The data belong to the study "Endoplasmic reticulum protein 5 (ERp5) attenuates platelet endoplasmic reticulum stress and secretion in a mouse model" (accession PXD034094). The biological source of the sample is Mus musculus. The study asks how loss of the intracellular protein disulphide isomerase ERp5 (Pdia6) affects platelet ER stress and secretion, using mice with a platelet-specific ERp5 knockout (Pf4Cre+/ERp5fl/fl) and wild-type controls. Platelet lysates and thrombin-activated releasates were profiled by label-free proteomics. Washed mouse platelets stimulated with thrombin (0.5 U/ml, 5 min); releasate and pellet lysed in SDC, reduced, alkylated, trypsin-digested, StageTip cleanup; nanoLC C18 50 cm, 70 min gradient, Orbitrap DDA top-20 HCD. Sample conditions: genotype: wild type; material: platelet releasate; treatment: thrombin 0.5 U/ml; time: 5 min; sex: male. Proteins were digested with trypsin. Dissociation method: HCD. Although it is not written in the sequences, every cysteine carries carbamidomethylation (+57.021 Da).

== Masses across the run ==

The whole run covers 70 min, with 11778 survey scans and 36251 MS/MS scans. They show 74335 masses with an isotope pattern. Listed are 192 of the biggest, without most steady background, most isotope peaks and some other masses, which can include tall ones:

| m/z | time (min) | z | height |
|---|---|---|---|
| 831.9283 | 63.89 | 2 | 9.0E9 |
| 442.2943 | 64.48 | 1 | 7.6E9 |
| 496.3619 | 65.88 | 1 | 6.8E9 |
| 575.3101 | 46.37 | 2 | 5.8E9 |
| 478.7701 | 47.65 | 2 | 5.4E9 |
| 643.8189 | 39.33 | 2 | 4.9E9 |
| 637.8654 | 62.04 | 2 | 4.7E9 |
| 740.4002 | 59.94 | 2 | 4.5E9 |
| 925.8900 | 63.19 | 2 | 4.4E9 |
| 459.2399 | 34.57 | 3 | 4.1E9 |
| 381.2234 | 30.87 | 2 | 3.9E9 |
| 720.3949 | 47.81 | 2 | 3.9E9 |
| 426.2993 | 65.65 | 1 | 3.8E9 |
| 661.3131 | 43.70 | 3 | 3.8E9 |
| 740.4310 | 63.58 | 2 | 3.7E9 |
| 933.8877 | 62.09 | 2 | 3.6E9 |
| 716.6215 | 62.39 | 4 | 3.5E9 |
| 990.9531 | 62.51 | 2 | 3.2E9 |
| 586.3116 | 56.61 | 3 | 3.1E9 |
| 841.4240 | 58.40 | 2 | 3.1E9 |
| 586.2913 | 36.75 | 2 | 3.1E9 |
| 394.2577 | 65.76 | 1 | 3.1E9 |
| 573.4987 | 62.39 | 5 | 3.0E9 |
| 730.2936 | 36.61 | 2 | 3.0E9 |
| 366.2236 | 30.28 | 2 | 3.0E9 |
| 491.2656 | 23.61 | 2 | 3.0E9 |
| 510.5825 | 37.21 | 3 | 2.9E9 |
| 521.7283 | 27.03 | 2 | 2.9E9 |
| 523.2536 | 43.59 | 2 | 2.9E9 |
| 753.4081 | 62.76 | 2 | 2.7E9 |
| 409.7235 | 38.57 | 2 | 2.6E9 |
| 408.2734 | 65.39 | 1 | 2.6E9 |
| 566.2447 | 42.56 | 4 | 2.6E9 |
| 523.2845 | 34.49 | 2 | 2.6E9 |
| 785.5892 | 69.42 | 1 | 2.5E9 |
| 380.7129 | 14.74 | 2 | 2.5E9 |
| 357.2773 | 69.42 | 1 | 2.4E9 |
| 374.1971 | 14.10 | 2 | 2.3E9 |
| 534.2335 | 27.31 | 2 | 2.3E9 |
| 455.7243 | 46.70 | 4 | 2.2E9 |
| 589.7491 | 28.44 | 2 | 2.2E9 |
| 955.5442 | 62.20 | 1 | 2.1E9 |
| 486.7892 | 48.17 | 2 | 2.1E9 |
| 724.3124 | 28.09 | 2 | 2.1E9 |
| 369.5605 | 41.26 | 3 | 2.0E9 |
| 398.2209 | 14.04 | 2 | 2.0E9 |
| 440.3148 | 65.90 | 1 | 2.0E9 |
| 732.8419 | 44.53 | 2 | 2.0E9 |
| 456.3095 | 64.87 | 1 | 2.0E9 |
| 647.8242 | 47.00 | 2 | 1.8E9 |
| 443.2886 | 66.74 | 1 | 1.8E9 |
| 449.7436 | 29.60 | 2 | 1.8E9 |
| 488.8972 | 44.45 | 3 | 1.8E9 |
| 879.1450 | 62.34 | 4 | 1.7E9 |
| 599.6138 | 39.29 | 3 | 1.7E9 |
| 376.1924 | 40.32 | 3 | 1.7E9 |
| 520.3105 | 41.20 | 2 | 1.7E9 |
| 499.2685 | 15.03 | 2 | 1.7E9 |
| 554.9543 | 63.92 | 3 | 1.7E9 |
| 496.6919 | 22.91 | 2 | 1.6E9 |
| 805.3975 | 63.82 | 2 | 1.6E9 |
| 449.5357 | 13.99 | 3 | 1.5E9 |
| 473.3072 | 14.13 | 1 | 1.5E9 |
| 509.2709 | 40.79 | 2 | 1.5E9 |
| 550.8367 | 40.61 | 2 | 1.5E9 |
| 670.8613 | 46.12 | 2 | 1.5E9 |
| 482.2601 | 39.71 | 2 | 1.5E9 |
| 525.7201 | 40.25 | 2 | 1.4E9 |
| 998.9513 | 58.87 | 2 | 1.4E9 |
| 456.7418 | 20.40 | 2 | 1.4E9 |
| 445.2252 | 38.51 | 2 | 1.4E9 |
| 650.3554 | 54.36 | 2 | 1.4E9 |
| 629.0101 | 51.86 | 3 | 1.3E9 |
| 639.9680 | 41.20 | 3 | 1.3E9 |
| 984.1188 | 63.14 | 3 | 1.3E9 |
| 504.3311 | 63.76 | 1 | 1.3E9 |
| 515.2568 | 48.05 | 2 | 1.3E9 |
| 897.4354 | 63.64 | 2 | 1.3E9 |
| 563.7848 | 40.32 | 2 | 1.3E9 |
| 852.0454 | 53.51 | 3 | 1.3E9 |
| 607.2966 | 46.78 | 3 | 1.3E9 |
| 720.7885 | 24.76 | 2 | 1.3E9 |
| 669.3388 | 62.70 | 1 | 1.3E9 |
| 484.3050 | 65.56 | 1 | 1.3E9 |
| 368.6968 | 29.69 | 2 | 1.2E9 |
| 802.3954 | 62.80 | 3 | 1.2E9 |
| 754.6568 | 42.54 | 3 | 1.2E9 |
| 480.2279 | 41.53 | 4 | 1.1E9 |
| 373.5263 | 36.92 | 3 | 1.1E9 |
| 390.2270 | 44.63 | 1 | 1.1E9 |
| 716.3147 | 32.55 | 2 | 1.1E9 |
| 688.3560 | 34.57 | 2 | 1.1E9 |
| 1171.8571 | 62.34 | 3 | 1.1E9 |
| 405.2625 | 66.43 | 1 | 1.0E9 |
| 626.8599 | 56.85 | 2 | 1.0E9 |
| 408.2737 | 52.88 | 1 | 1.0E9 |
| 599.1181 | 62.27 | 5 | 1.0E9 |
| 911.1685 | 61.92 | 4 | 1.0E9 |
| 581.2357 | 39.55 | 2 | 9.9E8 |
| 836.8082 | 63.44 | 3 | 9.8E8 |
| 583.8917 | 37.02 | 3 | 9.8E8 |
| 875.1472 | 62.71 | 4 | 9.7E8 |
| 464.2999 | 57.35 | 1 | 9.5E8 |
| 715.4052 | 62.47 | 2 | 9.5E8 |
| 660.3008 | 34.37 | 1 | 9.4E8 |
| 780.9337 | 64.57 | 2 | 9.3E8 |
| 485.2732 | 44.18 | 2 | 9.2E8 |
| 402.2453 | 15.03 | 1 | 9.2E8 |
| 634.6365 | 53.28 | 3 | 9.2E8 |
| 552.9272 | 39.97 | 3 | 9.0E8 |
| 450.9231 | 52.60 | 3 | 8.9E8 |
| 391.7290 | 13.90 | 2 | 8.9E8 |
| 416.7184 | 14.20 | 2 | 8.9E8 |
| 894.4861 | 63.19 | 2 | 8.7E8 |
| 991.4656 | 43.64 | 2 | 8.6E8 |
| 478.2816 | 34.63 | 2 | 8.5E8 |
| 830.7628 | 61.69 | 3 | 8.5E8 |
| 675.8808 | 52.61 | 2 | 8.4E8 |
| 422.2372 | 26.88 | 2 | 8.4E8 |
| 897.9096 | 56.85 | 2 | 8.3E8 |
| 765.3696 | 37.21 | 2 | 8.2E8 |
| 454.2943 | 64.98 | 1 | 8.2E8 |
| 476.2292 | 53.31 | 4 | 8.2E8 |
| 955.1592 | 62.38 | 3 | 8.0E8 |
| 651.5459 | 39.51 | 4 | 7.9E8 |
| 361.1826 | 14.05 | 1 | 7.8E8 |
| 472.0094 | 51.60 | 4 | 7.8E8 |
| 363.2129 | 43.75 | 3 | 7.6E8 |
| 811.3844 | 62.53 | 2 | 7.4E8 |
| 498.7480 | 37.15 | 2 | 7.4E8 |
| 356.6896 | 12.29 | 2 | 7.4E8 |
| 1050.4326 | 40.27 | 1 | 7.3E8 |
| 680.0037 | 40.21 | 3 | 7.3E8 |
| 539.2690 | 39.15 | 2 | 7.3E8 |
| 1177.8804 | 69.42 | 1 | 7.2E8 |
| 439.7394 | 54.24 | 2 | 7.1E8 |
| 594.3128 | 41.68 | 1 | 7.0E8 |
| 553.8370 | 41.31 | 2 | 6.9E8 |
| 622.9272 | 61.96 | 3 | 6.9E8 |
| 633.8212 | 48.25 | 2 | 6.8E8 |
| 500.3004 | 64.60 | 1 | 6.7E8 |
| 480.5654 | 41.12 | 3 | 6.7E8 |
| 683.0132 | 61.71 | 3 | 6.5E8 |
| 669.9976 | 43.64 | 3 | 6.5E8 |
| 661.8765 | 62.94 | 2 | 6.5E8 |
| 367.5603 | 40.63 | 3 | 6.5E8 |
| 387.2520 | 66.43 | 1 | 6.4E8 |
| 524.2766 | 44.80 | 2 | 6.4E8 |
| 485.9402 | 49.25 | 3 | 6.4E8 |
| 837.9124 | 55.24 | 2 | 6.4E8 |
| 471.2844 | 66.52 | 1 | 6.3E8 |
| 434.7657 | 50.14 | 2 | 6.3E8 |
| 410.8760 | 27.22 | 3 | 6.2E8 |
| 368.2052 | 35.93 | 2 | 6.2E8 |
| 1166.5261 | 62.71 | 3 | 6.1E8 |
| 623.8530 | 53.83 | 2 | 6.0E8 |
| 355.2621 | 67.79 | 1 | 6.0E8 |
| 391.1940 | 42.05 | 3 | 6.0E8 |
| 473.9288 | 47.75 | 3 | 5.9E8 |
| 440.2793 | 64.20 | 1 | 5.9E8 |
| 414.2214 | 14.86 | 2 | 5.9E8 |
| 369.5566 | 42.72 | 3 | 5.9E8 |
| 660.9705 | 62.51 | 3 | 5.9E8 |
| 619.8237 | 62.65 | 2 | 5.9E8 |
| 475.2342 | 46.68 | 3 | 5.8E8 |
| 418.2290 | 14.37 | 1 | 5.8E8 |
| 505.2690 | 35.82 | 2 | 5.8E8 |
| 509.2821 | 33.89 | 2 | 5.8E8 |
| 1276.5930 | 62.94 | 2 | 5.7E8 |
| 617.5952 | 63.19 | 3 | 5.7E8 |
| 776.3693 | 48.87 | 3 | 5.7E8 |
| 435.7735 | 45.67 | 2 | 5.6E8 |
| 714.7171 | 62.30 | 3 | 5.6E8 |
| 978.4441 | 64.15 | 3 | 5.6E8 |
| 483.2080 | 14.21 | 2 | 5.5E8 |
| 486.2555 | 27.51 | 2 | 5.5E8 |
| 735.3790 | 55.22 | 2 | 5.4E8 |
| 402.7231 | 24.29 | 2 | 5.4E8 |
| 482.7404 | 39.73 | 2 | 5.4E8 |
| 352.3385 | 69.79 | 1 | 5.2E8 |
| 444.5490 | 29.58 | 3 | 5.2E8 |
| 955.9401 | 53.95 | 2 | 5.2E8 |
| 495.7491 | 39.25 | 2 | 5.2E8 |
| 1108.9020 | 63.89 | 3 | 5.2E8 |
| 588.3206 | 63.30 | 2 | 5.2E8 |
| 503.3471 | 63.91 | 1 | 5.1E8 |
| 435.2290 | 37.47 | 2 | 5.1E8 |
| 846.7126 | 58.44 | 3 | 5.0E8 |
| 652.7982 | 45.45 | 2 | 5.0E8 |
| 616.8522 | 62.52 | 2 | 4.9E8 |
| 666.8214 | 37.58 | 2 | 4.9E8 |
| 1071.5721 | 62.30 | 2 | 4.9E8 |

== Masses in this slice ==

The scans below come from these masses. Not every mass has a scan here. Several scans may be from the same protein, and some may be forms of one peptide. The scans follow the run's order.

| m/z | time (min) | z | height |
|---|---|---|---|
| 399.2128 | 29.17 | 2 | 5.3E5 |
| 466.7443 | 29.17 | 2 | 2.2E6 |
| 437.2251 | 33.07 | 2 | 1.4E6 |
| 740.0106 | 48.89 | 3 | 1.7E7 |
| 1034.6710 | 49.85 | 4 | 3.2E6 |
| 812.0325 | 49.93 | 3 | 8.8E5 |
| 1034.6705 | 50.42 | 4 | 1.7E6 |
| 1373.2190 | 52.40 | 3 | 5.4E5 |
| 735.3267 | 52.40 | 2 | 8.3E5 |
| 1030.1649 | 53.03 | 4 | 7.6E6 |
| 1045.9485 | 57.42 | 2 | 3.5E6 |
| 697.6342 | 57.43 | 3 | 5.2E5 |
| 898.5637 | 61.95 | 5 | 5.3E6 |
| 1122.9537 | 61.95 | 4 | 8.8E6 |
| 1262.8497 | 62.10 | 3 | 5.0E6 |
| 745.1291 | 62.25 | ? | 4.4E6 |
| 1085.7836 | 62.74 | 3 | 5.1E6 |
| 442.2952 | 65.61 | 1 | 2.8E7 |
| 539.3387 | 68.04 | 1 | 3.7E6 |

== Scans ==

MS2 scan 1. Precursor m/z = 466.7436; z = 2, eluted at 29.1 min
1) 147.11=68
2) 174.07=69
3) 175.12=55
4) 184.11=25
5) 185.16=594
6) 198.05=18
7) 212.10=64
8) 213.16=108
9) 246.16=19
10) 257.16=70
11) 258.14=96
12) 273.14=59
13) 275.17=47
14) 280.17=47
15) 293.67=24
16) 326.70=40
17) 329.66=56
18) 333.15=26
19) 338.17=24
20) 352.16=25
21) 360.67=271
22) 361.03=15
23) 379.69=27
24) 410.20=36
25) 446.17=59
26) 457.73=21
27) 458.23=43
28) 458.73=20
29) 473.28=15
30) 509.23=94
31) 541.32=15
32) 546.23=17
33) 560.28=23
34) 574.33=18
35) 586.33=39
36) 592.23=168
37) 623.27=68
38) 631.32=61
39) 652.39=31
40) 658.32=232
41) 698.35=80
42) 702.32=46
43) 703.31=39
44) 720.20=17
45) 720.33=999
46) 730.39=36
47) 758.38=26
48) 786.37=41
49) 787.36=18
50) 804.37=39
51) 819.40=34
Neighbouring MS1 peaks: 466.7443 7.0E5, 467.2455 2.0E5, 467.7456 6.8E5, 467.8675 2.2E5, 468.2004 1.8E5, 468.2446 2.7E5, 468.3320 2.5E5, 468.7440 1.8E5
Identified fragments: 147.11 -> y1 +K | 275.17 -> y2 +Q | 509.23 -> y4 +PD[Cation:Na] | 623.27 -> y5 +N | 720.33 -> y6 +P | 360.67 -> y6²⁺ | 819.40 -> y7 +V | 410.20 -> y7²⁺ | 213.16 -> b2 +LV | 658.32 -> b6 | 786.37 -> b7 +Q | 257.16 -> y2-H2O | 258.14 -> y2-NH3 | 702.32 -> y6-H2O | 703.31 -> y6-NH3 | 352.16 -> y6-NH3²⁺ | 185.16 -> a2 | 758.38 -> a7 | 458.23 -> precursor-NH3²⁺ | 184.11 -> PN-CO internal | 212.10 -> PN internal | 446.17 -> PNPD[Cation:Na] internal
Best match: LVPNPDQK + a sodium ion in place of a proton (+21.982 Da) (site open)
Est. probability: 90%
Competing matches: none in contention
From: Thrombospondin-1 (Thbs1, P35441)

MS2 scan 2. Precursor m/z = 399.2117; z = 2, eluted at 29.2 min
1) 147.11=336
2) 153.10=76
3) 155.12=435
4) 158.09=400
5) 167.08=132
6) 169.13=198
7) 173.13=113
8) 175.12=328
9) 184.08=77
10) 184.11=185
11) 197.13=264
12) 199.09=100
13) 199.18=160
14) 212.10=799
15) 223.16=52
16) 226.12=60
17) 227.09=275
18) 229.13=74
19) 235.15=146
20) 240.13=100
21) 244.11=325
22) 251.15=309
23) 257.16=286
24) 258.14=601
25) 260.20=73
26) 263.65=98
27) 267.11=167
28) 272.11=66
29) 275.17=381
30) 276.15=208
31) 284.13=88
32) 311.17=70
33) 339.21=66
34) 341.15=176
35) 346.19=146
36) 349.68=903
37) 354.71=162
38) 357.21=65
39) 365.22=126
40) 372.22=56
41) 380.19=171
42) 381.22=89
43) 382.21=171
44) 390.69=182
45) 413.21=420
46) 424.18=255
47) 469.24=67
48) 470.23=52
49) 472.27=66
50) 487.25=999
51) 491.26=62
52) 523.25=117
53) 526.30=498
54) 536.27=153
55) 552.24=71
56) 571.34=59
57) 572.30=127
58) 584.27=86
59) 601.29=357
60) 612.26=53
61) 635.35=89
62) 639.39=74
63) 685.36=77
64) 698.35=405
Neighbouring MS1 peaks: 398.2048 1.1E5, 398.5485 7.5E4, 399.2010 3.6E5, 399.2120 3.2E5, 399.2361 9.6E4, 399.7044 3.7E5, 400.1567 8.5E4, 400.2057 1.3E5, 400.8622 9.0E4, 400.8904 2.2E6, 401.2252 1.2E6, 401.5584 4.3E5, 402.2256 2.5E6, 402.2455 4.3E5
Against scan 1, the neutral mass is about 135.06 Da lighter. The two peak together, so the shorter may have broken off the longer in the ion source. Recurring here: scan 1's y1 and y2. Moved by the same mass: that scan's b6 to 523.25 (b5 here).
Identified fragments: 147.11 -> y1 +K | 275.17 -> y2 +Q | 487.25 -> y4 +PD | 601.29 -> y5 +N | 698.35 -> y6 +P | 349.68 -> y6²⁺ | 197.13 -> b2 +VP | 311.17 -> b3 +N | 523.25 -> b5 +PD | 257.16 -> y2-H2O | 258.14 -> y2-NH3 | 469.24 -> y4-H2O | 470.23 -> y4-NH3 | 169.13 -> a2 | 341.15 -> PDQ internal | 424.18 -> PNPD internal | 552.24 -> PNPDQ internal
Best match: VPNPDQK
Est. probability: 95%
Competing matches: none in contention
From: Thrombospondin-1 (Thbs1, P35441)

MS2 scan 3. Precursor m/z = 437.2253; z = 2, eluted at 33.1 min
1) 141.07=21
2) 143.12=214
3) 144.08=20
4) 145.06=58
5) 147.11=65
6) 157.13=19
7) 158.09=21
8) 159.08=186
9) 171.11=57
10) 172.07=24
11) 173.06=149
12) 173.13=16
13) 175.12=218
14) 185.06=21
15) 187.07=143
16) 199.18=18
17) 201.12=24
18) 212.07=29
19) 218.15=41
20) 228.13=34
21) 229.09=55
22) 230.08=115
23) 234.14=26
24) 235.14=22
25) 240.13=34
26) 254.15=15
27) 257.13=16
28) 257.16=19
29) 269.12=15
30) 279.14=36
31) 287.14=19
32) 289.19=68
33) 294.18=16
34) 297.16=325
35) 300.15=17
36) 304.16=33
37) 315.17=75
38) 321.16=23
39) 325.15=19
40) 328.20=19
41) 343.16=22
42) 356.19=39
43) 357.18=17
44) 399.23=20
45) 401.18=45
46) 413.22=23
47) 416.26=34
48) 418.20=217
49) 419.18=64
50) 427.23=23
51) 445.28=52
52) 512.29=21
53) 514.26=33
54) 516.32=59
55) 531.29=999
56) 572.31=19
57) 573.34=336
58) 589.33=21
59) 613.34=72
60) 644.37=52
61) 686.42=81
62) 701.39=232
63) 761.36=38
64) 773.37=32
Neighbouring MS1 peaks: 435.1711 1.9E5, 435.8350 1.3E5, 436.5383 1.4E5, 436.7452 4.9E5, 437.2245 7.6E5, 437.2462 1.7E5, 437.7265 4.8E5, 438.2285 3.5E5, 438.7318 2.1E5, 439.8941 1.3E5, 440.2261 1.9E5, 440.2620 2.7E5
Identified fragments: 175.12 -> y1 +R | 304.16 -> y2 +E | 418.20 -> y3 +N | 531.29 -> y4 +L | 644.37 -> y5 +I | 701.39 -> y6 +G | 173.06 -> b2 +GD | 230.08 -> b3 +G | 343.16 -> b4 +I | 158.09 -> y1-NH3 | 287.14 -> y2-NH3 | 401.18 -> y3-NH3 | 514.26 -> y4-NH3 | 212.07 -> b3-H2O | 325.15 -> b4-H2O | 145.06 -> a2 | 315.17 -> a4 | 143.12 -> GI-CO internal | 171.11 -> GI internal | 228.13 -> LN internal | 357.18 -> LNE internal
Best match: GDGILNER
Est. probability: 99%
Competing matches: none in contention
From: Thrombospondin-1 (Thbs1, P35441)

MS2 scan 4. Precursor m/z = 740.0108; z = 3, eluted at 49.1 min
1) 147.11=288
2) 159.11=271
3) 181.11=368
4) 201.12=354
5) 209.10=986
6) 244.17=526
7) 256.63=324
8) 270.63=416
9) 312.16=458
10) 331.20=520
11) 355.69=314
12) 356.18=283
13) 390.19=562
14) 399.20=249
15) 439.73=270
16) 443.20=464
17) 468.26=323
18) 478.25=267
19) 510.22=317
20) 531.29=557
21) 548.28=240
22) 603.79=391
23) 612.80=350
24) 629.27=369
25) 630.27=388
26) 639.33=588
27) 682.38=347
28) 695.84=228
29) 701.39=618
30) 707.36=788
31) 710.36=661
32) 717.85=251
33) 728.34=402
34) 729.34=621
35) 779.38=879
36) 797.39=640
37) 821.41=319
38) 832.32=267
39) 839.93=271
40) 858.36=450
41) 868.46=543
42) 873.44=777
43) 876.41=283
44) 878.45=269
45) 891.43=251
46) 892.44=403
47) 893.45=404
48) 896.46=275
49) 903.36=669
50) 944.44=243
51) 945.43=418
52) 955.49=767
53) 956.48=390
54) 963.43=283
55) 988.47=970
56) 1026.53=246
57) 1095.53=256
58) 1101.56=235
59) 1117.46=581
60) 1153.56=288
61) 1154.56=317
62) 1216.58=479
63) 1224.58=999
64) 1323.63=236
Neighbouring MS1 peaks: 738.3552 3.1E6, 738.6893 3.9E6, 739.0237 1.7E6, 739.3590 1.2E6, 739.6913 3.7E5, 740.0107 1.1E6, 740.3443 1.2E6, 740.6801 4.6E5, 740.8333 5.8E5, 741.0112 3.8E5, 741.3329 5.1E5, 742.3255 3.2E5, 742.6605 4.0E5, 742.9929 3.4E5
Identified fragments: 531.29 -> y4 | 701.39 -> y6 +GI | 873.44 -> y8 +GD | 988.47 -> y9 +D | 1101.56 -> y10 +I | 1216.58 -> y11 +D | 832.32 -> b8 | 903.36 -> b9 +A | 1117.46 -> b11 +VD
Best match: KNGEGDACAVDIDGDGILNER
Est. probability: 90%
Competing matches: none in contention
From: Thrombospondin-1 (Thbs1, P35441)

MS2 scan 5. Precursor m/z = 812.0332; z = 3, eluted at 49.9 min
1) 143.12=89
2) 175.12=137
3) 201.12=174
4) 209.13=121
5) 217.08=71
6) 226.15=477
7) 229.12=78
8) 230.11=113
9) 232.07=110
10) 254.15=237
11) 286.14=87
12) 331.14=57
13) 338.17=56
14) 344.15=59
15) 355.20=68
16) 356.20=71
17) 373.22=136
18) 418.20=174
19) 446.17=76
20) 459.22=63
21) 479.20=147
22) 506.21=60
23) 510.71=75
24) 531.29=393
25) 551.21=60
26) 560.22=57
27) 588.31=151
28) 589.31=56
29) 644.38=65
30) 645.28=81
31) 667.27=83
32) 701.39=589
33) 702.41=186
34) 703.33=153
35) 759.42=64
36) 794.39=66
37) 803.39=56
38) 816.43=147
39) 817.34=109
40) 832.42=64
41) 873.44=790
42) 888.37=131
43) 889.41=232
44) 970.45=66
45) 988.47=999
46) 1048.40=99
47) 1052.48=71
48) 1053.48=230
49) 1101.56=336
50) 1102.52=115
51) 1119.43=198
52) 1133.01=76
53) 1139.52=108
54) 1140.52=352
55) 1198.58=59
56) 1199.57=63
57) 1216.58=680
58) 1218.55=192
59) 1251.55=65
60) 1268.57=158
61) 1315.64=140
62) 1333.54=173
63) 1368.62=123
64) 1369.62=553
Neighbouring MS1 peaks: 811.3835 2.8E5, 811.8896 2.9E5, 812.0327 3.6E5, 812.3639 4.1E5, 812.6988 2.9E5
Against scan 4, the neutral mass is about 216.07 Da heavier. Shared peaks include that scan's y4, y6, y8, y9, y10 and y11. Moved by the same mass: that scan's b8 to 1048.40 (b10 here), b9 to 1119.43 (b11 here), b11 to 1333.54 (b13 here).
Identified fragments: 175.12 -> y1 +R | 418.20 -> y3 +NE | 531.29 -> y4 +L | 644.38 -> y5 +I | 701.39 -> y6 +G | 816.43 -> y7 +D | 873.44 -> y8 +G | 988.47 -> y9 +D | 1101.56 -> y10 +I | 1216.58 -> y11 +D | 1315.64 -> y12 +V | 217.08 -> b2 +TD | 459.22 -> b4 +KN | 230.11 -> b4²⁺ | 645.28 -> b6 +GE | 817.34 -> b8 +GD | 888.37 -> b9 +A | 1048.40 -> b10 +C | 1119.43 -> b11 +A | 560.22 -> b11²⁺ | 1333.54 -> b13 +VD | 667.27 -> b13²⁺ | 970.45 -> y9-H2O | 1198.58 -> y11-H2O | 1199.57 -> y11-NH3 | 551.21 -> b11-H2O²⁺ | 201.12 -> DI-CO internal | 229.12 -> DI internal | 232.07 -> AC internal | 286.14 -> AVD internal | 331.14 -> CAV internal | 344.15 -> DID internal | 446.17 -> CAVD internal
Best match: TDKNGEGDACAVDIDGDGILNER
Est. probability: 99%
Competing matches: none in contention
From: Thrombospondin-1 (Thbs1, P35441)

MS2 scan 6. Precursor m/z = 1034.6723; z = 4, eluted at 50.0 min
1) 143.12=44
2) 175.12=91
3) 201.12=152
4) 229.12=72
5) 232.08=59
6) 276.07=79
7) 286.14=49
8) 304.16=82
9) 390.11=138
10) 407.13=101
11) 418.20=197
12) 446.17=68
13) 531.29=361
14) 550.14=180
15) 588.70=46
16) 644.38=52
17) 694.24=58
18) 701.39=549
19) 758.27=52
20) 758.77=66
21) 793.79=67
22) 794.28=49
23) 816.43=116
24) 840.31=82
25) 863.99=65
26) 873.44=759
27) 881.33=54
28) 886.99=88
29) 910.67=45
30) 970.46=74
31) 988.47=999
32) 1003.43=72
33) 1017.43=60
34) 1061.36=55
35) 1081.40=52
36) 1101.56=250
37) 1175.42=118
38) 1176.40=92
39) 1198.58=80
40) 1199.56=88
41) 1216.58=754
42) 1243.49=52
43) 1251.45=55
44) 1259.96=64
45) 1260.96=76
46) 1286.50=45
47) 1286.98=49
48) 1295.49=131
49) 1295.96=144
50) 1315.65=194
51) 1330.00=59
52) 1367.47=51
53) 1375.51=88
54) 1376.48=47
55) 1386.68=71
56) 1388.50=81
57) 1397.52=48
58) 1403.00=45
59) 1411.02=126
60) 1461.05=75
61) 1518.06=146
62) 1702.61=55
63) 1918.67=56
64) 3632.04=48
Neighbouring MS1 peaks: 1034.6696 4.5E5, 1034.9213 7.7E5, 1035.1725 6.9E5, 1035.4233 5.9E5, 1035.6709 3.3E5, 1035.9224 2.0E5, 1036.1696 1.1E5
Identified fragments: 175.12 -> y1 +R | 304.16 -> y2 +E | 418.20 -> y3 +N | 531.29 -> y4 +L | 644.38 -> y5 +I | 701.39 -> y6 +G | 816.43 -> y7 +D | 873.44 -> y8 +G | 988.47 -> y9 +D | 1101.56 -> y10 +I | 1216.58 -> y11 +D | 1315.65 -> y12 +V | 1386.68 -> y13 +A | 276.07 -> b2 +CD | 390.11 -> b3 +N | 550.14 -> b4 +C | 1061.36 -> b8 | 1176.40 -> b9 +N[Deamidated] | 588.70 -> b9²⁺ | 758.77 -> b12²⁺ +PDQ | 794.28 -> b13²⁺ +A | 1702.61 -> b14 +D | 1918.67 -> b16 +TD | 1259.96 -> b22²⁺ | 840.31 -> b22³⁺ | 1295.49 -> b23²⁺ +A | 863.99 -> b23³⁺ | 1375.51 -> b24²⁺ +C | 1411.02 -> b25²⁺ +A | 1518.06 -> b27²⁺ +VD | 970.46 -> y9-H2O | 1198.58 -> y11-H2O | 1199.56 -> y11-NH3 | 1251.45 -> b22-NH3²⁺ | 1286.98 -> b23-NH3²⁺ | 201.12 -> DI-CO internal | 229.12 -> DI internal | 232.08 -> AC internal | 286.14 -> AVD internal | 446.17 -> CAVD internal
Best match: CDNCPYNHN[Deamidated]PDQADTDKNGEGDACAVDIDGDGILNER
Est. probability: 40%
Competing matches: CDNCPYNHNPDQADTDKN[Deamidated]GEGDACAVDIDGDGILNER - 35%; CDNCPYNHNPDQ[Deamidated]ADTDKNGEGDACAVDIDGDGILNER - 15%; CDNCPYN[Deamidated]HNPDQADTDKNGEGDACAVDIDGDGILNER - 5%
From: Thrombospondin-1 (Thbs1, P35441)

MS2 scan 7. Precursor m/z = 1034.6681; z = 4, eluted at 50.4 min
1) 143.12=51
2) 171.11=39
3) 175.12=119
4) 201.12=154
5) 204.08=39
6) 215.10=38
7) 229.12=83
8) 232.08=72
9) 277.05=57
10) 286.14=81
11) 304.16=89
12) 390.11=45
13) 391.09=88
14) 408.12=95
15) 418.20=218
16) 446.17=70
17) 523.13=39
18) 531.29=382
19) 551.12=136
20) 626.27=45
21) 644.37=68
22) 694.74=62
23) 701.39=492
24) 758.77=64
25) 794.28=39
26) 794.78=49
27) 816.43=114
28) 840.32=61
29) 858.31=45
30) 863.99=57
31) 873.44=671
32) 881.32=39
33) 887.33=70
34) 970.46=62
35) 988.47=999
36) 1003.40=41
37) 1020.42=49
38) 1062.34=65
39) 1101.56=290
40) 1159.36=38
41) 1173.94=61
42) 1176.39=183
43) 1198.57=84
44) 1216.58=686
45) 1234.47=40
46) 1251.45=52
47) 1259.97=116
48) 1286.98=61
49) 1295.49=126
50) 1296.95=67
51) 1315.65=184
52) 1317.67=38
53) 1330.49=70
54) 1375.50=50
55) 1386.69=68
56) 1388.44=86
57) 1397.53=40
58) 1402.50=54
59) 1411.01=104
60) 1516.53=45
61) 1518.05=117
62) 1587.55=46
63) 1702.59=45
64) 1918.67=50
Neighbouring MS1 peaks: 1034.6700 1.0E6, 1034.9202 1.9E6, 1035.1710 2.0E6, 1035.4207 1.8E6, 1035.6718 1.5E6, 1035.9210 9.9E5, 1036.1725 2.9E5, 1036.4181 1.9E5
Relative to scan 5, the neutral mass is about 1701.57 Da heavier. Shared peaks include that scan's y5, y6, y7, y8, y9, y10, y11 and y12. Moved by the same mass, divided by the ion's charge: that scan's b2 to 1918.67 (b16 here), b11²⁺ to 1411.01 (b25²⁺ here), b13²⁺ to 1518.05 (b27²⁺ here).
Identified fragments: 175.12 -> y1 +R | 304.16 -> y2 +E | 418.20 -> y3 +N | 531.29 -> y4 +L | 644.37 -> y5 +I | 701.39 -> y6 +G | 816.43 -> y7 +D | 873.44 -> y8 +G | 988.47 -> y9 +D | 1101.56 -> y10 +I | 1216.58 -> y11 +D | 1315.65 -> y12 +V | 1386.69 -> y13 +A | 391.09 -> b3 +CDN[Deamidated] | 551.12 -> b4 +C | 1062.34 -> b8 | 1176.39 -> b9 +N | 694.74 -> b11²⁺ +PD | 1516.53 -> b12 +Q | 758.77 -> b12²⁺ | 1587.55 -> b13 +A | 794.28 -> b13²⁺ | 1702.59 -> b14 +D | 1918.67 -> b16 +TD | 1173.94 -> b20²⁺ | 1259.97 -> b22²⁺ +GD | 840.32 -> b22³⁺ | 1295.49 -> b23²⁺ +A | 863.99 -> b23³⁺ | 1375.50 -> b24²⁺ +C | 1411.01 -> b25²⁺ +A | 1518.05 -> b27²⁺ +VD | 970.46 -> y9-H2O | 1198.57 -> y11-H2O | 1159.36 -> b9-NH3 | 1251.45 -> b22-NH3²⁺ | 1286.98 -> b23-NH3²⁺ | 1402.50 -> b25-NH3²⁺ | 523.13 -> a4 | 143.12 -> AV-CO internal | 171.11 -> AV internal | 201.12 -> DI-CO internal | 204.08 -> AC-CO internal | 215.10 -> VD internal | 229.12 -> DI internal | 232.08 -> AC internal | 286.14 -> AVD internal | 446.17 -> CAVD internal | 626.27 -> PYNHN internal | 794.78 -> b13²⁺+i
Best match: CDN[Deamidated]CPYNHNPDQADTDKNGEGDACAVDIDGDGILNER
Est. probability: 75%
Competing matches: none in contention
From: Thrombospondin-1 (Thbs1, P35441), if the peptide is right

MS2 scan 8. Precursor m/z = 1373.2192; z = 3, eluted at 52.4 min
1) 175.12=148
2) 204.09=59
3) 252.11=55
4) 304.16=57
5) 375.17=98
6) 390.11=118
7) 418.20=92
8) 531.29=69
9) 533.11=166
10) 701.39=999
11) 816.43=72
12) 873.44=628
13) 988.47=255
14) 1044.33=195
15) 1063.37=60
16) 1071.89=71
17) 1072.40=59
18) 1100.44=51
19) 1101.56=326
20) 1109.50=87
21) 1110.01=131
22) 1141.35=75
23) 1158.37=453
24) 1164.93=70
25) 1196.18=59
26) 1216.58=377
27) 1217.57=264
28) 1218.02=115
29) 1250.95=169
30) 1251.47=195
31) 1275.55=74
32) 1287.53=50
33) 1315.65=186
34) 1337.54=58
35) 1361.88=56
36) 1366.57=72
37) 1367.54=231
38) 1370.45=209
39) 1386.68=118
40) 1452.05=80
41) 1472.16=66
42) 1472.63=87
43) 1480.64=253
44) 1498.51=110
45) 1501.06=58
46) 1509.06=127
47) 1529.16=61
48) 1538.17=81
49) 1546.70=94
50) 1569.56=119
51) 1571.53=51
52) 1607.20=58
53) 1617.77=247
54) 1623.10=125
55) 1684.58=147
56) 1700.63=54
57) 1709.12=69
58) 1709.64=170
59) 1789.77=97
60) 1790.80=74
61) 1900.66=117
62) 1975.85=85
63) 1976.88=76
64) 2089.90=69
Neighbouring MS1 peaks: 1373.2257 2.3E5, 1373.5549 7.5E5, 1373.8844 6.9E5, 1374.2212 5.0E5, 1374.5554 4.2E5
Identified fragments: 175.12 -> y1 +R | 304.16 -> y2 +E | 418.20 -> y3 +N | 531.29 -> y4 +L | 701.39 -> y6 +GI | 816.43 -> y7 +D | 873.44 -> y8 +G | 988.47 -> y9 +D | 1101.56 -> y10 +I | 1216.58 -> y11 +D | 1315.65 -> y12 +V | 1386.68 -> y13 +A | 1546.70 -> y14 +C | 1617.77 -> y15 +A | 1789.77 -> y17 +GD | 1975.85 -> y19 +GE | 2089.90 -> y20 +N | 1109.50 -> y21²⁺ +K | 1480.64 -> y28²⁺ | 390.11 -> b3 +CDN | 1044.33 -> b8 | 1158.37 -> b9 +N | 1370.45 -> b11 +PD | 1498.51 -> b12 +Q | 1569.56 -> b13 +A | 1684.58 -> b14 +D | 1900.66 -> b16 +TD | 1071.89 -> b18²⁺ +KN | 1164.93 -> b20²⁺ +GE | 1250.95 -> b22²⁺ +GD | 1509.06 -> b27²⁺ | 1623.10 -> b29²⁺ +ID | 1709.12 -> b31²⁺ +GD | 1472.16 -> y28-NH3²⁺ | 1529.16 -> y29-NH3²⁺ | 533.11 -> b4-NH3 | 1141.35 -> b9-NH3 | 1063.37 -> b18-NH3²⁺ | 1700.63 -> b31-NH3²⁺ | 1367.54 -> precursor-NH3³⁺ | 252.11 -> HN internal | 1110.01 -> y21²⁺+i
Best match: CDNCPYN[Ammonia-loss]HNPDQADTDKNGEGDACAVDIDGDGILNER
Est. probability: 45%
Competing matches: CDNCPYNHN[Ammonia-loss]PDQADTDKNGEGDACAVDIDGDGILNER - 15%; CDN[Ammonia-loss]CPYNHNPDQADTDKNGEGDACAVDIDGDGILNER - 5%
From: Thrombospondin-1 (Thbs1, P35441), if the peptide is right

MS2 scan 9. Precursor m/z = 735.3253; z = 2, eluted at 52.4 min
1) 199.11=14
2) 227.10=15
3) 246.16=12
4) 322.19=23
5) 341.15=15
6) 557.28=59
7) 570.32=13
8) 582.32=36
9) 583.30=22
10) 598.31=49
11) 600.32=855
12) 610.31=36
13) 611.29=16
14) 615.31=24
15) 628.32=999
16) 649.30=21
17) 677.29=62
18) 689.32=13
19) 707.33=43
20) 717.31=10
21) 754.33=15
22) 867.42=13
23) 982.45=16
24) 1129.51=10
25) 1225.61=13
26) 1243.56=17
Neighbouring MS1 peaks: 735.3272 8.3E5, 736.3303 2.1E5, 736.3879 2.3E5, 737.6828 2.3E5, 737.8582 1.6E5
Identified fragments: 322.19 -> y2 +FR | 754.33 -> y6 | 867.42 -> y7 +I | 982.45 -> y8 +D | 1129.51 -> y9 +F | 1243.56 -> y10 +N | 227.10 -> b2 +PE | 341.15 -> b3 +N | 649.30 -> y5-H2O | 199.11 -> a2
Best match: PENFDISETDFR
Est. probability: 90%
Competing matches: none in contention
From: Thrombospondin-1 (Thbs1, P35441)

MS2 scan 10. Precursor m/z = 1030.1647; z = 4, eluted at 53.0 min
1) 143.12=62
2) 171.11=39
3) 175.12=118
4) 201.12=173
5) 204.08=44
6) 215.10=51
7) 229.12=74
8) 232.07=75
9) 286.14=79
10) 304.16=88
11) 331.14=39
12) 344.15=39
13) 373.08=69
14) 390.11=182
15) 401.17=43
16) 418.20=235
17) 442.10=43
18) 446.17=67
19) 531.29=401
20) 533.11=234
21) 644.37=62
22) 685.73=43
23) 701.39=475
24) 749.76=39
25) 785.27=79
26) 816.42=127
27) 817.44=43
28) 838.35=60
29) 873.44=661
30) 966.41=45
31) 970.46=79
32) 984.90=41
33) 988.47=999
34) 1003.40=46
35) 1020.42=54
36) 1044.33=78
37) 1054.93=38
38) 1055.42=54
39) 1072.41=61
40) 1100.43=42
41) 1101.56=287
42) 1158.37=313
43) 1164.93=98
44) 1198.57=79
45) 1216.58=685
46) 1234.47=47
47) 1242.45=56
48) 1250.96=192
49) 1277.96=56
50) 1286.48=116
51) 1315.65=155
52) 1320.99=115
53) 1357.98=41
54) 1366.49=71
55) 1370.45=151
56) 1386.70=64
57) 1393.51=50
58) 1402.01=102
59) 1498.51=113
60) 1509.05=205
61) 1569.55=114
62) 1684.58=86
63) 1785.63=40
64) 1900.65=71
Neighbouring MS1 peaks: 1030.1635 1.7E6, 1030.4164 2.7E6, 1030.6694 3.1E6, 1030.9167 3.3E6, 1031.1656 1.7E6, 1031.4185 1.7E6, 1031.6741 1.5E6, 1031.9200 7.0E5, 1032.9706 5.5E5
Identified fragments: 175.12 -> y1 +R | 304.16 -> y2 +E | 418.20 -> y3 +N | 531.29 -> y4 +L | 644.37 -> y5 +I | 701.39 -> y6 +G | 816.42 -> y7 +D | 873.44 -> y8 +G | 988.47 -> y9 +D | 1101.56 -> y10 +I | 1216.58 -> y11 +D | 1315.65 -> y12 +V | 1386.70 -> y13 +A | 390.11 -> b3 +CDN | 1044.33 -> b8 | 1158.37 -> b9 +N | 1370.45 -> b11 +PD | 685.73 -> b11²⁺ | 1498.51 -> b12 +Q | 749.76 -> b12²⁺ | 1569.55 -> b13 +A | 785.27 -> b13²⁺ | 1684.58 -> b14 +D | 1785.63 -> b15 +T | 1900.65 -> b16 +D | 1164.93 -> b20²⁺ | 1250.96 -> b22²⁺ +GD | 1286.48 -> b23²⁺ +A | 1366.49 -> b24²⁺ +C | 1402.01 -> b25²⁺ +A | 1509.05 -> b27²⁺ +VD | 970.46 -> y9-H2O | 1198.57 -> y11-H2O | 373.08 -> b3-NH3 | 533.11 -> b4-NH3 | 1242.45 -> b22-NH3²⁺ | 1277.96 -> b23-NH3²⁺ | 1357.98 -> b24-NH3²⁺ | 1393.51 -> b25-NH3²⁺ | 143.12 -> AV-CO internal | 171.11 -> AV internal | 201.12 -> DI-CO internal | 204.08 -> AC-CO internal | 215.10 -> VD internal | 229.12 -> DI internal | 232.07 -> AC internal | 286.14 -> AVD internal | 331.14 -> CAV internal | 344.15 -> DID internal | 446.17 -> CAVD internal
Best match: CDNCPYN[Ammonia-loss]HNPDQADTDKNGEGDACAVDIDGDGILNER
Est. probability: 45%
Competing matches: CDN[Ammonia-loss]CPYNHNPDQADTDKNGEGDACAVDIDGDGILNER - 15%; CDNCPYNHN[Ammonia-loss]PDQADTDKNGEGDACAVDIDGDGILNER - 10%
From: Thrombospondin-1 (Thbs1, P35441), if the peptide is right

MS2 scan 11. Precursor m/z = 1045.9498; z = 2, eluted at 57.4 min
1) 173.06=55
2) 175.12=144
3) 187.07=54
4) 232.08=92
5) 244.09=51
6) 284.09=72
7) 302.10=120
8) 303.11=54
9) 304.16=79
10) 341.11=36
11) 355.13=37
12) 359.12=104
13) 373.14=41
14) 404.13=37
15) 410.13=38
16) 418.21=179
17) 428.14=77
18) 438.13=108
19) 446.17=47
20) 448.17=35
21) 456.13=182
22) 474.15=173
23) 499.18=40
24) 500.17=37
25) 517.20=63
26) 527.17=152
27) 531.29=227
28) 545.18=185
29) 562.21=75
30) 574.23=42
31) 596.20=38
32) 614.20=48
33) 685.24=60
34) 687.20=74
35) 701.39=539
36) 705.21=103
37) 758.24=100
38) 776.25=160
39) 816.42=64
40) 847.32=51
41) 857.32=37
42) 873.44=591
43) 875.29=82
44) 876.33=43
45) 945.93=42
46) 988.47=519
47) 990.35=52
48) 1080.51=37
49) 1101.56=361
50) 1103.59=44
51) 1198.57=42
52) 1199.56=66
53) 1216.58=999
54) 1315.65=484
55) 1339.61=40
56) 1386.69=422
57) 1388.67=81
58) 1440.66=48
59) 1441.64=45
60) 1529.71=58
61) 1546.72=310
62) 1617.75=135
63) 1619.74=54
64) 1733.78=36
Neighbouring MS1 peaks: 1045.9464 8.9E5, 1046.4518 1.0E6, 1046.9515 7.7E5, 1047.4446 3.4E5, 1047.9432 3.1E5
Compared with scan 4, the neutral mass is about 127.13 Da lighter. Recurring here: that scan's y4, y6, y8, y9, y10 and y11. Moved by the same mass: scan 4's b8 to 705.21 (b7 here), b9 to 776.25 (b8 here), b11 to 990.35 (b10 here).
Identified fragments: 175.12 -> y1 +R | 304.16 -> y2 +E | 418.21 -> y3 +N | 531.29 -> y4 +L | 701.39 -> y6 +GI | 816.42 -> y7 +D | 873.44 -> y8 +G | 988.47 -> y9 +D | 1101.56 -> y10 +I | 1216.58 -> y11 +D | 1315.65 -> y12 +V | 1386.69 -> y13 +A | 1546.72 -> y14 +C | 1617.75 -> y15 +A | 173.06 -> b2 +N[Deamidated]G | 302.10 -> b3 +E | 359.12 -> b4 +G | 474.15 -> b5 +D | 545.18 -> b6 +A | 705.21 -> b7 +C | 776.25 -> b8 +A | 990.35 -> b10 +VD | 1198.57 -> y11-H2O | 1199.56 -> y11-NH3 | 284.09 -> b3-H2O | 341.11 -> b4-H2O | 456.13 -> b5-H2O | 527.17 -> b6-H2O | 758.24 -> b8-H2O | 857.32 -> b9-H2O | 187.07 -> GE internal | 232.08 -> AC internal | 244.09 -> NE internal | 303.11 -> ACA internal | 373.14 -> EGDA internal | 404.13 -> GDAC internal
Best match: N[Deamidated]GEGDACAVDIDGDGILNER
Est. probability: 99%
Competing matches: none in contention
From: Thrombospondin-1 (Thbs1, P35441)

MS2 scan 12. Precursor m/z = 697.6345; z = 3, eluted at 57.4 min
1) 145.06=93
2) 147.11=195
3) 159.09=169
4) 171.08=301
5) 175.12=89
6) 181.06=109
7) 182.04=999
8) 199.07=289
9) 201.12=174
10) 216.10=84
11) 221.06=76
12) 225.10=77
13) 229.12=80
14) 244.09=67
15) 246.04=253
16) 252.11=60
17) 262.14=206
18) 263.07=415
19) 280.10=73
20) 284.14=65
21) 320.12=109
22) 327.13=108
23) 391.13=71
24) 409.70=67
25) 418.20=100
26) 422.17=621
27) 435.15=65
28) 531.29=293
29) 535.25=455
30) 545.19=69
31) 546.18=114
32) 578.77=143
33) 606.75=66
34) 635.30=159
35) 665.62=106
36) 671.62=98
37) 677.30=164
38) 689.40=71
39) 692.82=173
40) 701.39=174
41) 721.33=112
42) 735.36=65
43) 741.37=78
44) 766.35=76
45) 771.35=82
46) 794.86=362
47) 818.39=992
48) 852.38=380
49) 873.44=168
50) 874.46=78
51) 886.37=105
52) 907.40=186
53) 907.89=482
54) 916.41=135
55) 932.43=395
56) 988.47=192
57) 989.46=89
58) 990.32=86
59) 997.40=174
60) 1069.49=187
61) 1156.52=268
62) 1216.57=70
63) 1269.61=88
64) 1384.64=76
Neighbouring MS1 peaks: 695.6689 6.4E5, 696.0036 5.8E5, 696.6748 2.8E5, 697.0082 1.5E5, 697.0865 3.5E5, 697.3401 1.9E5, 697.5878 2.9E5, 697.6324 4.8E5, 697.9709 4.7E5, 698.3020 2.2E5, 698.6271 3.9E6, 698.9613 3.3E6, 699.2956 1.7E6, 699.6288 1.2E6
The same neutral mass as scan 11, in a different charge state and at about the same time. Recurring here: that scan's y1, y3, y4, y6, y8, y9 and y11.
Identified fragments: 175.12 -> y1 +R | 418.20 -> y3 +NE | 531.29 -> y4 +L | 701.39 -> y6 +GI | 873.44 -> y8 +GD | 988.47 -> y9 +D | 1216.57 -> y11 +DI | 145.06 -> a2
Best match: N[Deamidated]GEGDACAVDIDGDGILNER
Est. probability: 75%
Competing matches: none in contention
From: Thrombospondin-1 (Thbs1, P35441), if the peptide is right

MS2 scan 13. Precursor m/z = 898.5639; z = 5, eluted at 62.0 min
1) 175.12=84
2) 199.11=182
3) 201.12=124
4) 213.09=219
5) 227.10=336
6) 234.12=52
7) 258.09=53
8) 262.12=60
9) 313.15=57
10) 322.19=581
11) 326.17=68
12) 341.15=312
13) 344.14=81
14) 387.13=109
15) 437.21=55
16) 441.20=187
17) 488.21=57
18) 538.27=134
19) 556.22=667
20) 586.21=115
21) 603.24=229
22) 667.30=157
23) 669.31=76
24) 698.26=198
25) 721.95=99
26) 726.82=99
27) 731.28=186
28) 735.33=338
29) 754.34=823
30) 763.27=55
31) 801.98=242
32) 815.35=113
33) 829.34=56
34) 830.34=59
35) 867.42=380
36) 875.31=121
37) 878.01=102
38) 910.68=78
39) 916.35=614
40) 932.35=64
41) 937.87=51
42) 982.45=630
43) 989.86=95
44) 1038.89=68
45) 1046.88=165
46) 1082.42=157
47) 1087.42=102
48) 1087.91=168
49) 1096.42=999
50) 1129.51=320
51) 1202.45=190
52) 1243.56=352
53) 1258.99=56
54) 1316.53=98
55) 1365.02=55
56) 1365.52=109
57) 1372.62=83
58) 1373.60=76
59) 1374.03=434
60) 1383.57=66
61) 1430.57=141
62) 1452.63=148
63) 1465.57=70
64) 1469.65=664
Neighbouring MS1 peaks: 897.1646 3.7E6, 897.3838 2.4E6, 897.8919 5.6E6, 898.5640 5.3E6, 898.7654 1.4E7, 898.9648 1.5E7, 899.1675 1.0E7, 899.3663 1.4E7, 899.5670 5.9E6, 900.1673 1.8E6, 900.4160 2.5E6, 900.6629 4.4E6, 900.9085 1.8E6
Relative to scan 9, the neutral mass is about 3019.15 Da heavier. The peaks in common include scan 9's y2, y6, y7, y8, y9 and y10.
Identified fragments: 175.12 -> y1 +R | 322.19 -> y2 +F | 437.21 -> y3 +D | 667.30 -> y5 +ET | 754.34 -> y6 +S | 867.42 -> y7 +I | 982.45 -> y8 +D | 1129.51 -> y9 +F | 1243.56 -> y10 +N | 1469.65 -> y12 +PE | 735.33 -> y12²⁺ | 815.35 -> y13²⁺ +C | 875.31 -> b9 | 932.35 -> b17²⁺ | 989.86 -> b18²⁺ +D | 1046.88 -> b19²⁺ +N | 698.26 -> b19³⁺ | 1096.42 -> b20²⁺ +V | 731.28 -> b20³⁺ | 1202.45 -> b22²⁺ +PD | 801.98 -> b22³⁺ | 1258.99 -> b23²⁺ +I | 878.01 -> b24³⁺ +D | 1374.03 -> b25²⁺ +D | 916.35 -> b25³⁺ | 1430.57 -> b26²⁺ +I | 1452.63 -> y12-NH3 | 726.82 -> y12-NH3²⁺ | 1087.91 -> b20-NH3²⁺ | 1365.02 -> b25-H2O²⁺ | 1365.52 -> b25-NH3²⁺ | 199.11 -> PE-CO internal | 201.12 -> IS internal | 213.09 -> PD internal | 227.10 -> PE internal | 234.12 -> NF-CO internal | 258.09 -> CP internal | 262.12 -> NF internal | 326.17 -> PDI internal | 341.15 -> PEN internal | 344.14 -> DID internal | 387.13 -> CPE internal | 441.20 -> PDID internal | 488.21 -> PENF internal | 556.22 -> PDIDD internal | 603.24 -> PENFD internal | 669.31 -> PDIDDI internal
Best match: DSDGDGRGDACKDDFDHDNVPDIDDICPENFDISETDFR
Est. probability: 99%
Competing matches: none in contention
From: Thrombospondin-1 (Thbs1, P35441)

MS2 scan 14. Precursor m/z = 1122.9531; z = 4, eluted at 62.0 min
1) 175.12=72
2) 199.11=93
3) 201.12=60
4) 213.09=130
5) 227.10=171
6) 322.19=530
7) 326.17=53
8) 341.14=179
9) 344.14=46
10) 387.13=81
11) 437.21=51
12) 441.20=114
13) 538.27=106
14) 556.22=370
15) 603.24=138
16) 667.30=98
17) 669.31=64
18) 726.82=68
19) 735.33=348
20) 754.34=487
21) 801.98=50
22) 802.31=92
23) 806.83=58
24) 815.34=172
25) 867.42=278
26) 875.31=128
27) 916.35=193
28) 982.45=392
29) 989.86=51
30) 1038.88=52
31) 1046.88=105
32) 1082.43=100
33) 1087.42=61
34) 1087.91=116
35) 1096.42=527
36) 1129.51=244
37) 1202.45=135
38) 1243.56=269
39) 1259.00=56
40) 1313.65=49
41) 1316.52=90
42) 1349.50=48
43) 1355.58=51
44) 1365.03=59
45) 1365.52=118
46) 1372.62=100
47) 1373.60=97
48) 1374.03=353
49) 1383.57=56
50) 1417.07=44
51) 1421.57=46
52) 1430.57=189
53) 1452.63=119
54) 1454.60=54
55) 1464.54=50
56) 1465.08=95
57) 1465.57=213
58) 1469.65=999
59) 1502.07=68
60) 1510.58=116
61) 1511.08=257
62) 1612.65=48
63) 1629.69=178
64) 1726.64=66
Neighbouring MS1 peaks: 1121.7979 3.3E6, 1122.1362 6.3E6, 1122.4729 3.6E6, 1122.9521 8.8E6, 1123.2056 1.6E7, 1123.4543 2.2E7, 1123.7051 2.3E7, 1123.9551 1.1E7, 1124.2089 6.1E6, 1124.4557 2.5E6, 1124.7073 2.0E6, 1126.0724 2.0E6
Same neutral mass as scan 13, in a different charge state and at about the same time. Shared peaks include scan 13's y6, y7, y8, y9, y10, y12, y12²⁺ and y13²⁺.
Identified fragments: 175.12 -> y1 +R | 322.19 -> y2 +F | 437.21 -> y3 +D | 538.27 -> y4 +T | 667.30 -> y5 +E | 754.34 -> y6 +S | 867.42 -> y7 +I | 982.45 -> y8 +D | 1129.51 -> y9 +F | 1243.56 -> y10 +N | 1372.62 -> y11 +E | 1469.65 -> y12 +P | 735.33 -> y12²⁺ | 1629.69 -> y13 +C | 815.34 -> y13²⁺ | 875.31 -> b9 | 1349.50 -> b13 | 1464.54 -> b14 +D | 1726.64 -> b16 +FD | 989.86 -> b18²⁺ +HD | 1046.88 -> b19²⁺ +N | 1096.42 -> b20²⁺ +V | 1202.45 -> b22²⁺ +PD | 801.98 -> b22³⁺ | 1259.00 -> b23²⁺ +I | 1316.52 -> b24²⁺ +D | 1374.03 -> b25²⁺ +D | 916.35 -> b25³⁺ | 1430.57 -> b26²⁺ +I | 1510.58 -> b27²⁺ +C | 1355.58 -> y11-NH3 | 1452.63 -> y12-NH3 | 726.82 -> y12-NH3²⁺ | 1612.65 -> y13-NH3 | 806.83 -> y13-NH3²⁺ | 1373.60 -> y23-NH3²⁺ | 1087.42 -> b20-H2O²⁺ | 1087.91 -> b20-NH3²⁺ | 1365.03 -> b25-H2O²⁺ | 1365.52 -> b25-NH3²⁺ | 1421.57 -> b26-H2O²⁺ | 1502.07 -> b27-NH3²⁺ | 199.11 -> PE-CO internal | 201.12 -> IS internal | 213.09 -> PD internal | 227.10 -> PE internal | 326.17 -> PDI internal | 341.14 -> PEN internal | 344.14 -> DID internal | 387.13 -> CPE internal | 441.20 -> PDID internal | 556.22 -> PDIDD internal | 603.24 -> PENFD internal | 669.31 -> PDIDDI internal | 802.31 -> b22³⁺+i | 1511.08 -> b27²⁺+i
Best match: DSDGDGRGDACKDDFDHDNVPDIDDICPENFDISETDFR
Est. probability: 99%
Competing matches: none in contention
From: Thrombospondin-1 (Thbs1, P35441)

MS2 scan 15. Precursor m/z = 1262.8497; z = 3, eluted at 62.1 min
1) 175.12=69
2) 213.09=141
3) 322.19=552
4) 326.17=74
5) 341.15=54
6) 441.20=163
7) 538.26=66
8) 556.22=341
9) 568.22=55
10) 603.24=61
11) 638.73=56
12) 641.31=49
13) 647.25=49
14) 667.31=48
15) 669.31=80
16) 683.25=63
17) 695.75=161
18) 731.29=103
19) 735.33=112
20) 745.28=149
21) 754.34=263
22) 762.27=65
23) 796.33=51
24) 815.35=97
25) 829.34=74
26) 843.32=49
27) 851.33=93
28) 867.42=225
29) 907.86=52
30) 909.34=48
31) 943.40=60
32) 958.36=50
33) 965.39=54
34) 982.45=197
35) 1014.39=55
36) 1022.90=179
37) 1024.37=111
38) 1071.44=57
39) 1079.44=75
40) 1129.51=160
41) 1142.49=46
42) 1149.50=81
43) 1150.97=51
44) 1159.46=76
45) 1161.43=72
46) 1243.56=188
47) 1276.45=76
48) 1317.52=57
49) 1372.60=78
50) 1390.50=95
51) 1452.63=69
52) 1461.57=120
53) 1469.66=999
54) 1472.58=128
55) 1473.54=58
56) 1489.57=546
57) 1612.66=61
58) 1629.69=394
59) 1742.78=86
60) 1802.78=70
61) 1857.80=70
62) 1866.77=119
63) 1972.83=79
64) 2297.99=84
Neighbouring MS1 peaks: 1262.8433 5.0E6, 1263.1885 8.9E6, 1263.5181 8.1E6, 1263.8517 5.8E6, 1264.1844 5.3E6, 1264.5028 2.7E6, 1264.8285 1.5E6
Relative to scan 13, the neutral mass is about 702.26 Da lighter. Recurring here: scan 13's y6, y7, y8, y9, y10, y12, y12²⁺ and y13²⁺. Shifted by that mass, divided by the ion's charge: that scan's b18²⁺ to 638.73 (b11²⁺ here), b19²⁺ to 695.75 (b12²⁺ here), b20²⁺ to 745.28 (b13²⁺ here), b22²⁺ to 851.33 (b15²⁺ here), b23²⁺ to 907.86 (b16²⁺ here).
Identified fragments: 175.12 -> y1 +R | 322.19 -> y2 +F | 538.26 -> y4 +TD | 667.31 -> y5 +E | 754.34 -> y6 +S | 867.42 -> y7 +I | 982.45 -> y8 +D | 1129.51 -> y9 +F | 1243.56 -> y10 +N | 1372.60 -> y11 +E | 1469.66 -> y12 +P | 735.33 -> y12²⁺ | 1629.69 -> y13 +C | 815.35 -> y13²⁺ | 1742.78 -> y14 +I | 1857.80 -> y15 +D | 1972.83 -> y16 +D | 2297.99 -> y19 +PDI | 1149.50 -> y19²⁺ | 647.25 -> b6 | 762.27 -> b7 +D | 909.34 -> b8 +F | 1024.37 -> b9 +D | 1161.43 -> b10 +H | 1276.45 -> b11 +D | 638.73 -> b11²⁺ | 1390.50 -> b12 +N | 695.75 -> b12²⁺ | 1489.57 -> b13 +V | 745.28 -> b13²⁺ | 851.33 -> b15²⁺ +PD | 907.86 -> b16²⁺ +I | 965.39 -> b17²⁺ +D | 1022.90 -> b18²⁺ +D | 1079.44 -> b19²⁺ +I | 1159.46 -> b20²⁺ +C | 1452.63 -> y12-NH3 | 1612.66 -> y13-NH3 | 1014.39 -> b18-NH3²⁺ | 1461.57 -> a13 | 213.09 -> PD internal | 326.17 -> PDI internal | 341.15 -> PEN internal | 441.20 -> PDID internal | 556.22 -> PDIDD internal | 603.24 -> PENFD internal | 669.31 -> PDIDDI internal
Best match: GDACKDDFDHDNVPDIDDICPENFDISETDFR
Est. probability: 99%
Competing matches: none in contention
From: Thrombospondin-1 (Thbs1, P35441)

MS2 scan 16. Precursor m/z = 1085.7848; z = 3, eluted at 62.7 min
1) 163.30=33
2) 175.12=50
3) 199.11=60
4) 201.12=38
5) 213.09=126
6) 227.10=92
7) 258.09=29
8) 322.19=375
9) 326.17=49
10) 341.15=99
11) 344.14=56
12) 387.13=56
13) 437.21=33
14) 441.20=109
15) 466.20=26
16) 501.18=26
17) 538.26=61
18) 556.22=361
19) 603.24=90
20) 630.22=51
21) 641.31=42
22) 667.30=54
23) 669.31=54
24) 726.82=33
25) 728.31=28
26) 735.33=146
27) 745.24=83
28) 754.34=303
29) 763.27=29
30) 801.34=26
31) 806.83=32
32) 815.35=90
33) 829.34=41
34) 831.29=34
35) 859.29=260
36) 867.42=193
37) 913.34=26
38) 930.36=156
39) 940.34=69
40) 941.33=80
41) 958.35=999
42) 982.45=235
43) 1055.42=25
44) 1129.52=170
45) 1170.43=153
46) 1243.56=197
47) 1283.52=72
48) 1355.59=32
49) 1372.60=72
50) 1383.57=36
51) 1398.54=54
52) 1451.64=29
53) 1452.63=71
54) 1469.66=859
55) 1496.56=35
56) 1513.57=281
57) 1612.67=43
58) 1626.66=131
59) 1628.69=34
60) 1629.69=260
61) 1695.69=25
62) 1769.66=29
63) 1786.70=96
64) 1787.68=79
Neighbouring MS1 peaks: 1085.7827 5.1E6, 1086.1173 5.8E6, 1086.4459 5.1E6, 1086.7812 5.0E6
Relative to scan 15, the neutral mass is about 531.19 Da lighter. Shared peaks include that scan's y8, y9, y10, y11, y12, y12²⁺, y13 and y13²⁺. Shifted by that mass: scan 15's b11 to 745.24 (b6 here), b12 to 859.29 (b7 here), b13 to 958.35 (b8 here).
Identified fragments: 175.12 -> y1 +R | 322.19 -> y2 +F | 437.21 -> y3 +D | 538.26 -> y4 +T | 667.30 -> y5 +E | 754.34 -> y6 +S | 867.42 -> y7 +I | 982.45 -> y8 +D | 1129.52 -> y9 +F | 1243.56 -> y10 +N | 1372.60 -> y11 +E | 1469.66 -> y12 +P | 735.33 -> y12²⁺ | 1629.69 -> y13 +C | 815.35 -> y13²⁺ | 630.22 -> b5 | 745.24 -> b6 +D | 859.29 -> b7 +N | 958.35 -> b8 +V | 1170.43 -> b10 +PD | 1283.52 -> b11 +I | 1398.54 -> b12 +D | 1513.57 -> b13 +D | 1626.66 -> b14 +I | 1786.70 -> b15 +C | 1355.59 -> y11-NH3 | 1451.64 -> y12-H2O | 1452.63 -> y12-NH3 | 726.82 -> y12-NH3²⁺ | 1612.67 -> y13-NH3 | 806.83 -> y13-NH3²⁺ | 940.34 -> b8-H2O | 941.33 -> b8-NH3 | 1496.56 -> b13-NH3 | 1769.66 -> b15-NH3 | 831.29 -> a7 | 930.36 -> a8 | 199.11 -> PE-CO internal | 201.12 -> IS internal | 213.09 -> PD internal | 227.10 -> PE internal | 258.09 -> CP internal | 326.17 -> PDI internal | 341.15 -> PEN internal | 344.14 -> DID internal | 387.13 -> CPE internal | 441.20 -> PDID internal | 466.20 -> HDNV internal | 501.18 -> CPEN internal | 556.22 -> PDIDD internal | 603.24 -> PENFD internal | 669.31 -> PDIDDI internal
Best match: DDFDHDNVPDIDDICPENFDISETDFR
Est. probability: 99%
Competing matches: none in contention
From: Thrombospondin-1 (Thbs1, P35441)

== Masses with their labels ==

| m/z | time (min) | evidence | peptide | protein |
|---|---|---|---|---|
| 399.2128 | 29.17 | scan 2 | VPNPDQK | Thbs1 |
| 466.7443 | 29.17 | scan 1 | LVPNPDQK with a sodium ion in place of a proton (+21.982 Da) (unlocalised) | Thbs1 |
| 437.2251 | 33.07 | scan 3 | GDGILNER | Thbs1 |
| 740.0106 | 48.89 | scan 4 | KNGEGDACAVDIDGDGILNER | Thbs1 |
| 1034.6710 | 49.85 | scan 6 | CDNCPYNHN[Deamidated]PDQADTDKNGEGDACAVDIDGDGILNER (site uncertain) | Thbs1 |
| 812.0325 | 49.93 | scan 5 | TDKNGEGDACAVDIDGDGILNER | Thbs1 |
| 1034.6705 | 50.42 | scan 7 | CDN[Deamidated]CPYNHNPDQADTDKNGEGDACAVDIDGDGILNER (uncertain) | Thbs1, if the peptide is right |
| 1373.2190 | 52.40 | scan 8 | CDNCPYN[Ammonia-loss]HNPDQADTDKNGEGDACAVDIDGDGILNER (only a guess) | Thbs1, if the peptide is right |
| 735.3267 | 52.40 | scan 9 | PENFDISETDFR | Thbs1 |
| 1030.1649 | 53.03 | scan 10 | CDNCPYN[Ammonia-loss]HNPDQADTDKNGEGDACAVDIDGDGILNER (only a guess) | Thbs1, if the peptide is right |
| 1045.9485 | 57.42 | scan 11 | N[Deamidated]GEGDACAVDIDGDGILNER | Thbs1 |
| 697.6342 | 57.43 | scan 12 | N[Deamidated]GEGDACAVDIDGDGILNER (uncertain) | Thbs1, if the peptide is right |
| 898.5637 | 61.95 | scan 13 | DSDGDGRGDACKDDFDHDNVPDIDDICPENFDISETDFR | Thbs1 |
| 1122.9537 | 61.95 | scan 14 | DSDGDGRGDACKDDFDHDNVPDIDDICPENFDISETDFR | Thbs1 |
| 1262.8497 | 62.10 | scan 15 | GDACKDDFDHDNVPDIDDICPENFDISETDFR | Thbs1 |
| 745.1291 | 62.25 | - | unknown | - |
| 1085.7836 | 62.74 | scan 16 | DDFDHDNVPDIDDICPENFDISETDFR | Thbs1 |
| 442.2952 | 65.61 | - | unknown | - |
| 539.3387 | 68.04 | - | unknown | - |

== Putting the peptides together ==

- Scans 1, 2, 3, 4, 5, 6, 9, 11, 13, 14, 15 and 16: 11 peptides of Thrombospondin-1 (Thbs1, P35441). These scans cover residues 774-810 and 912-958 of its 1170 residues. Scans 7, 8, 10 and 12 may belong here too.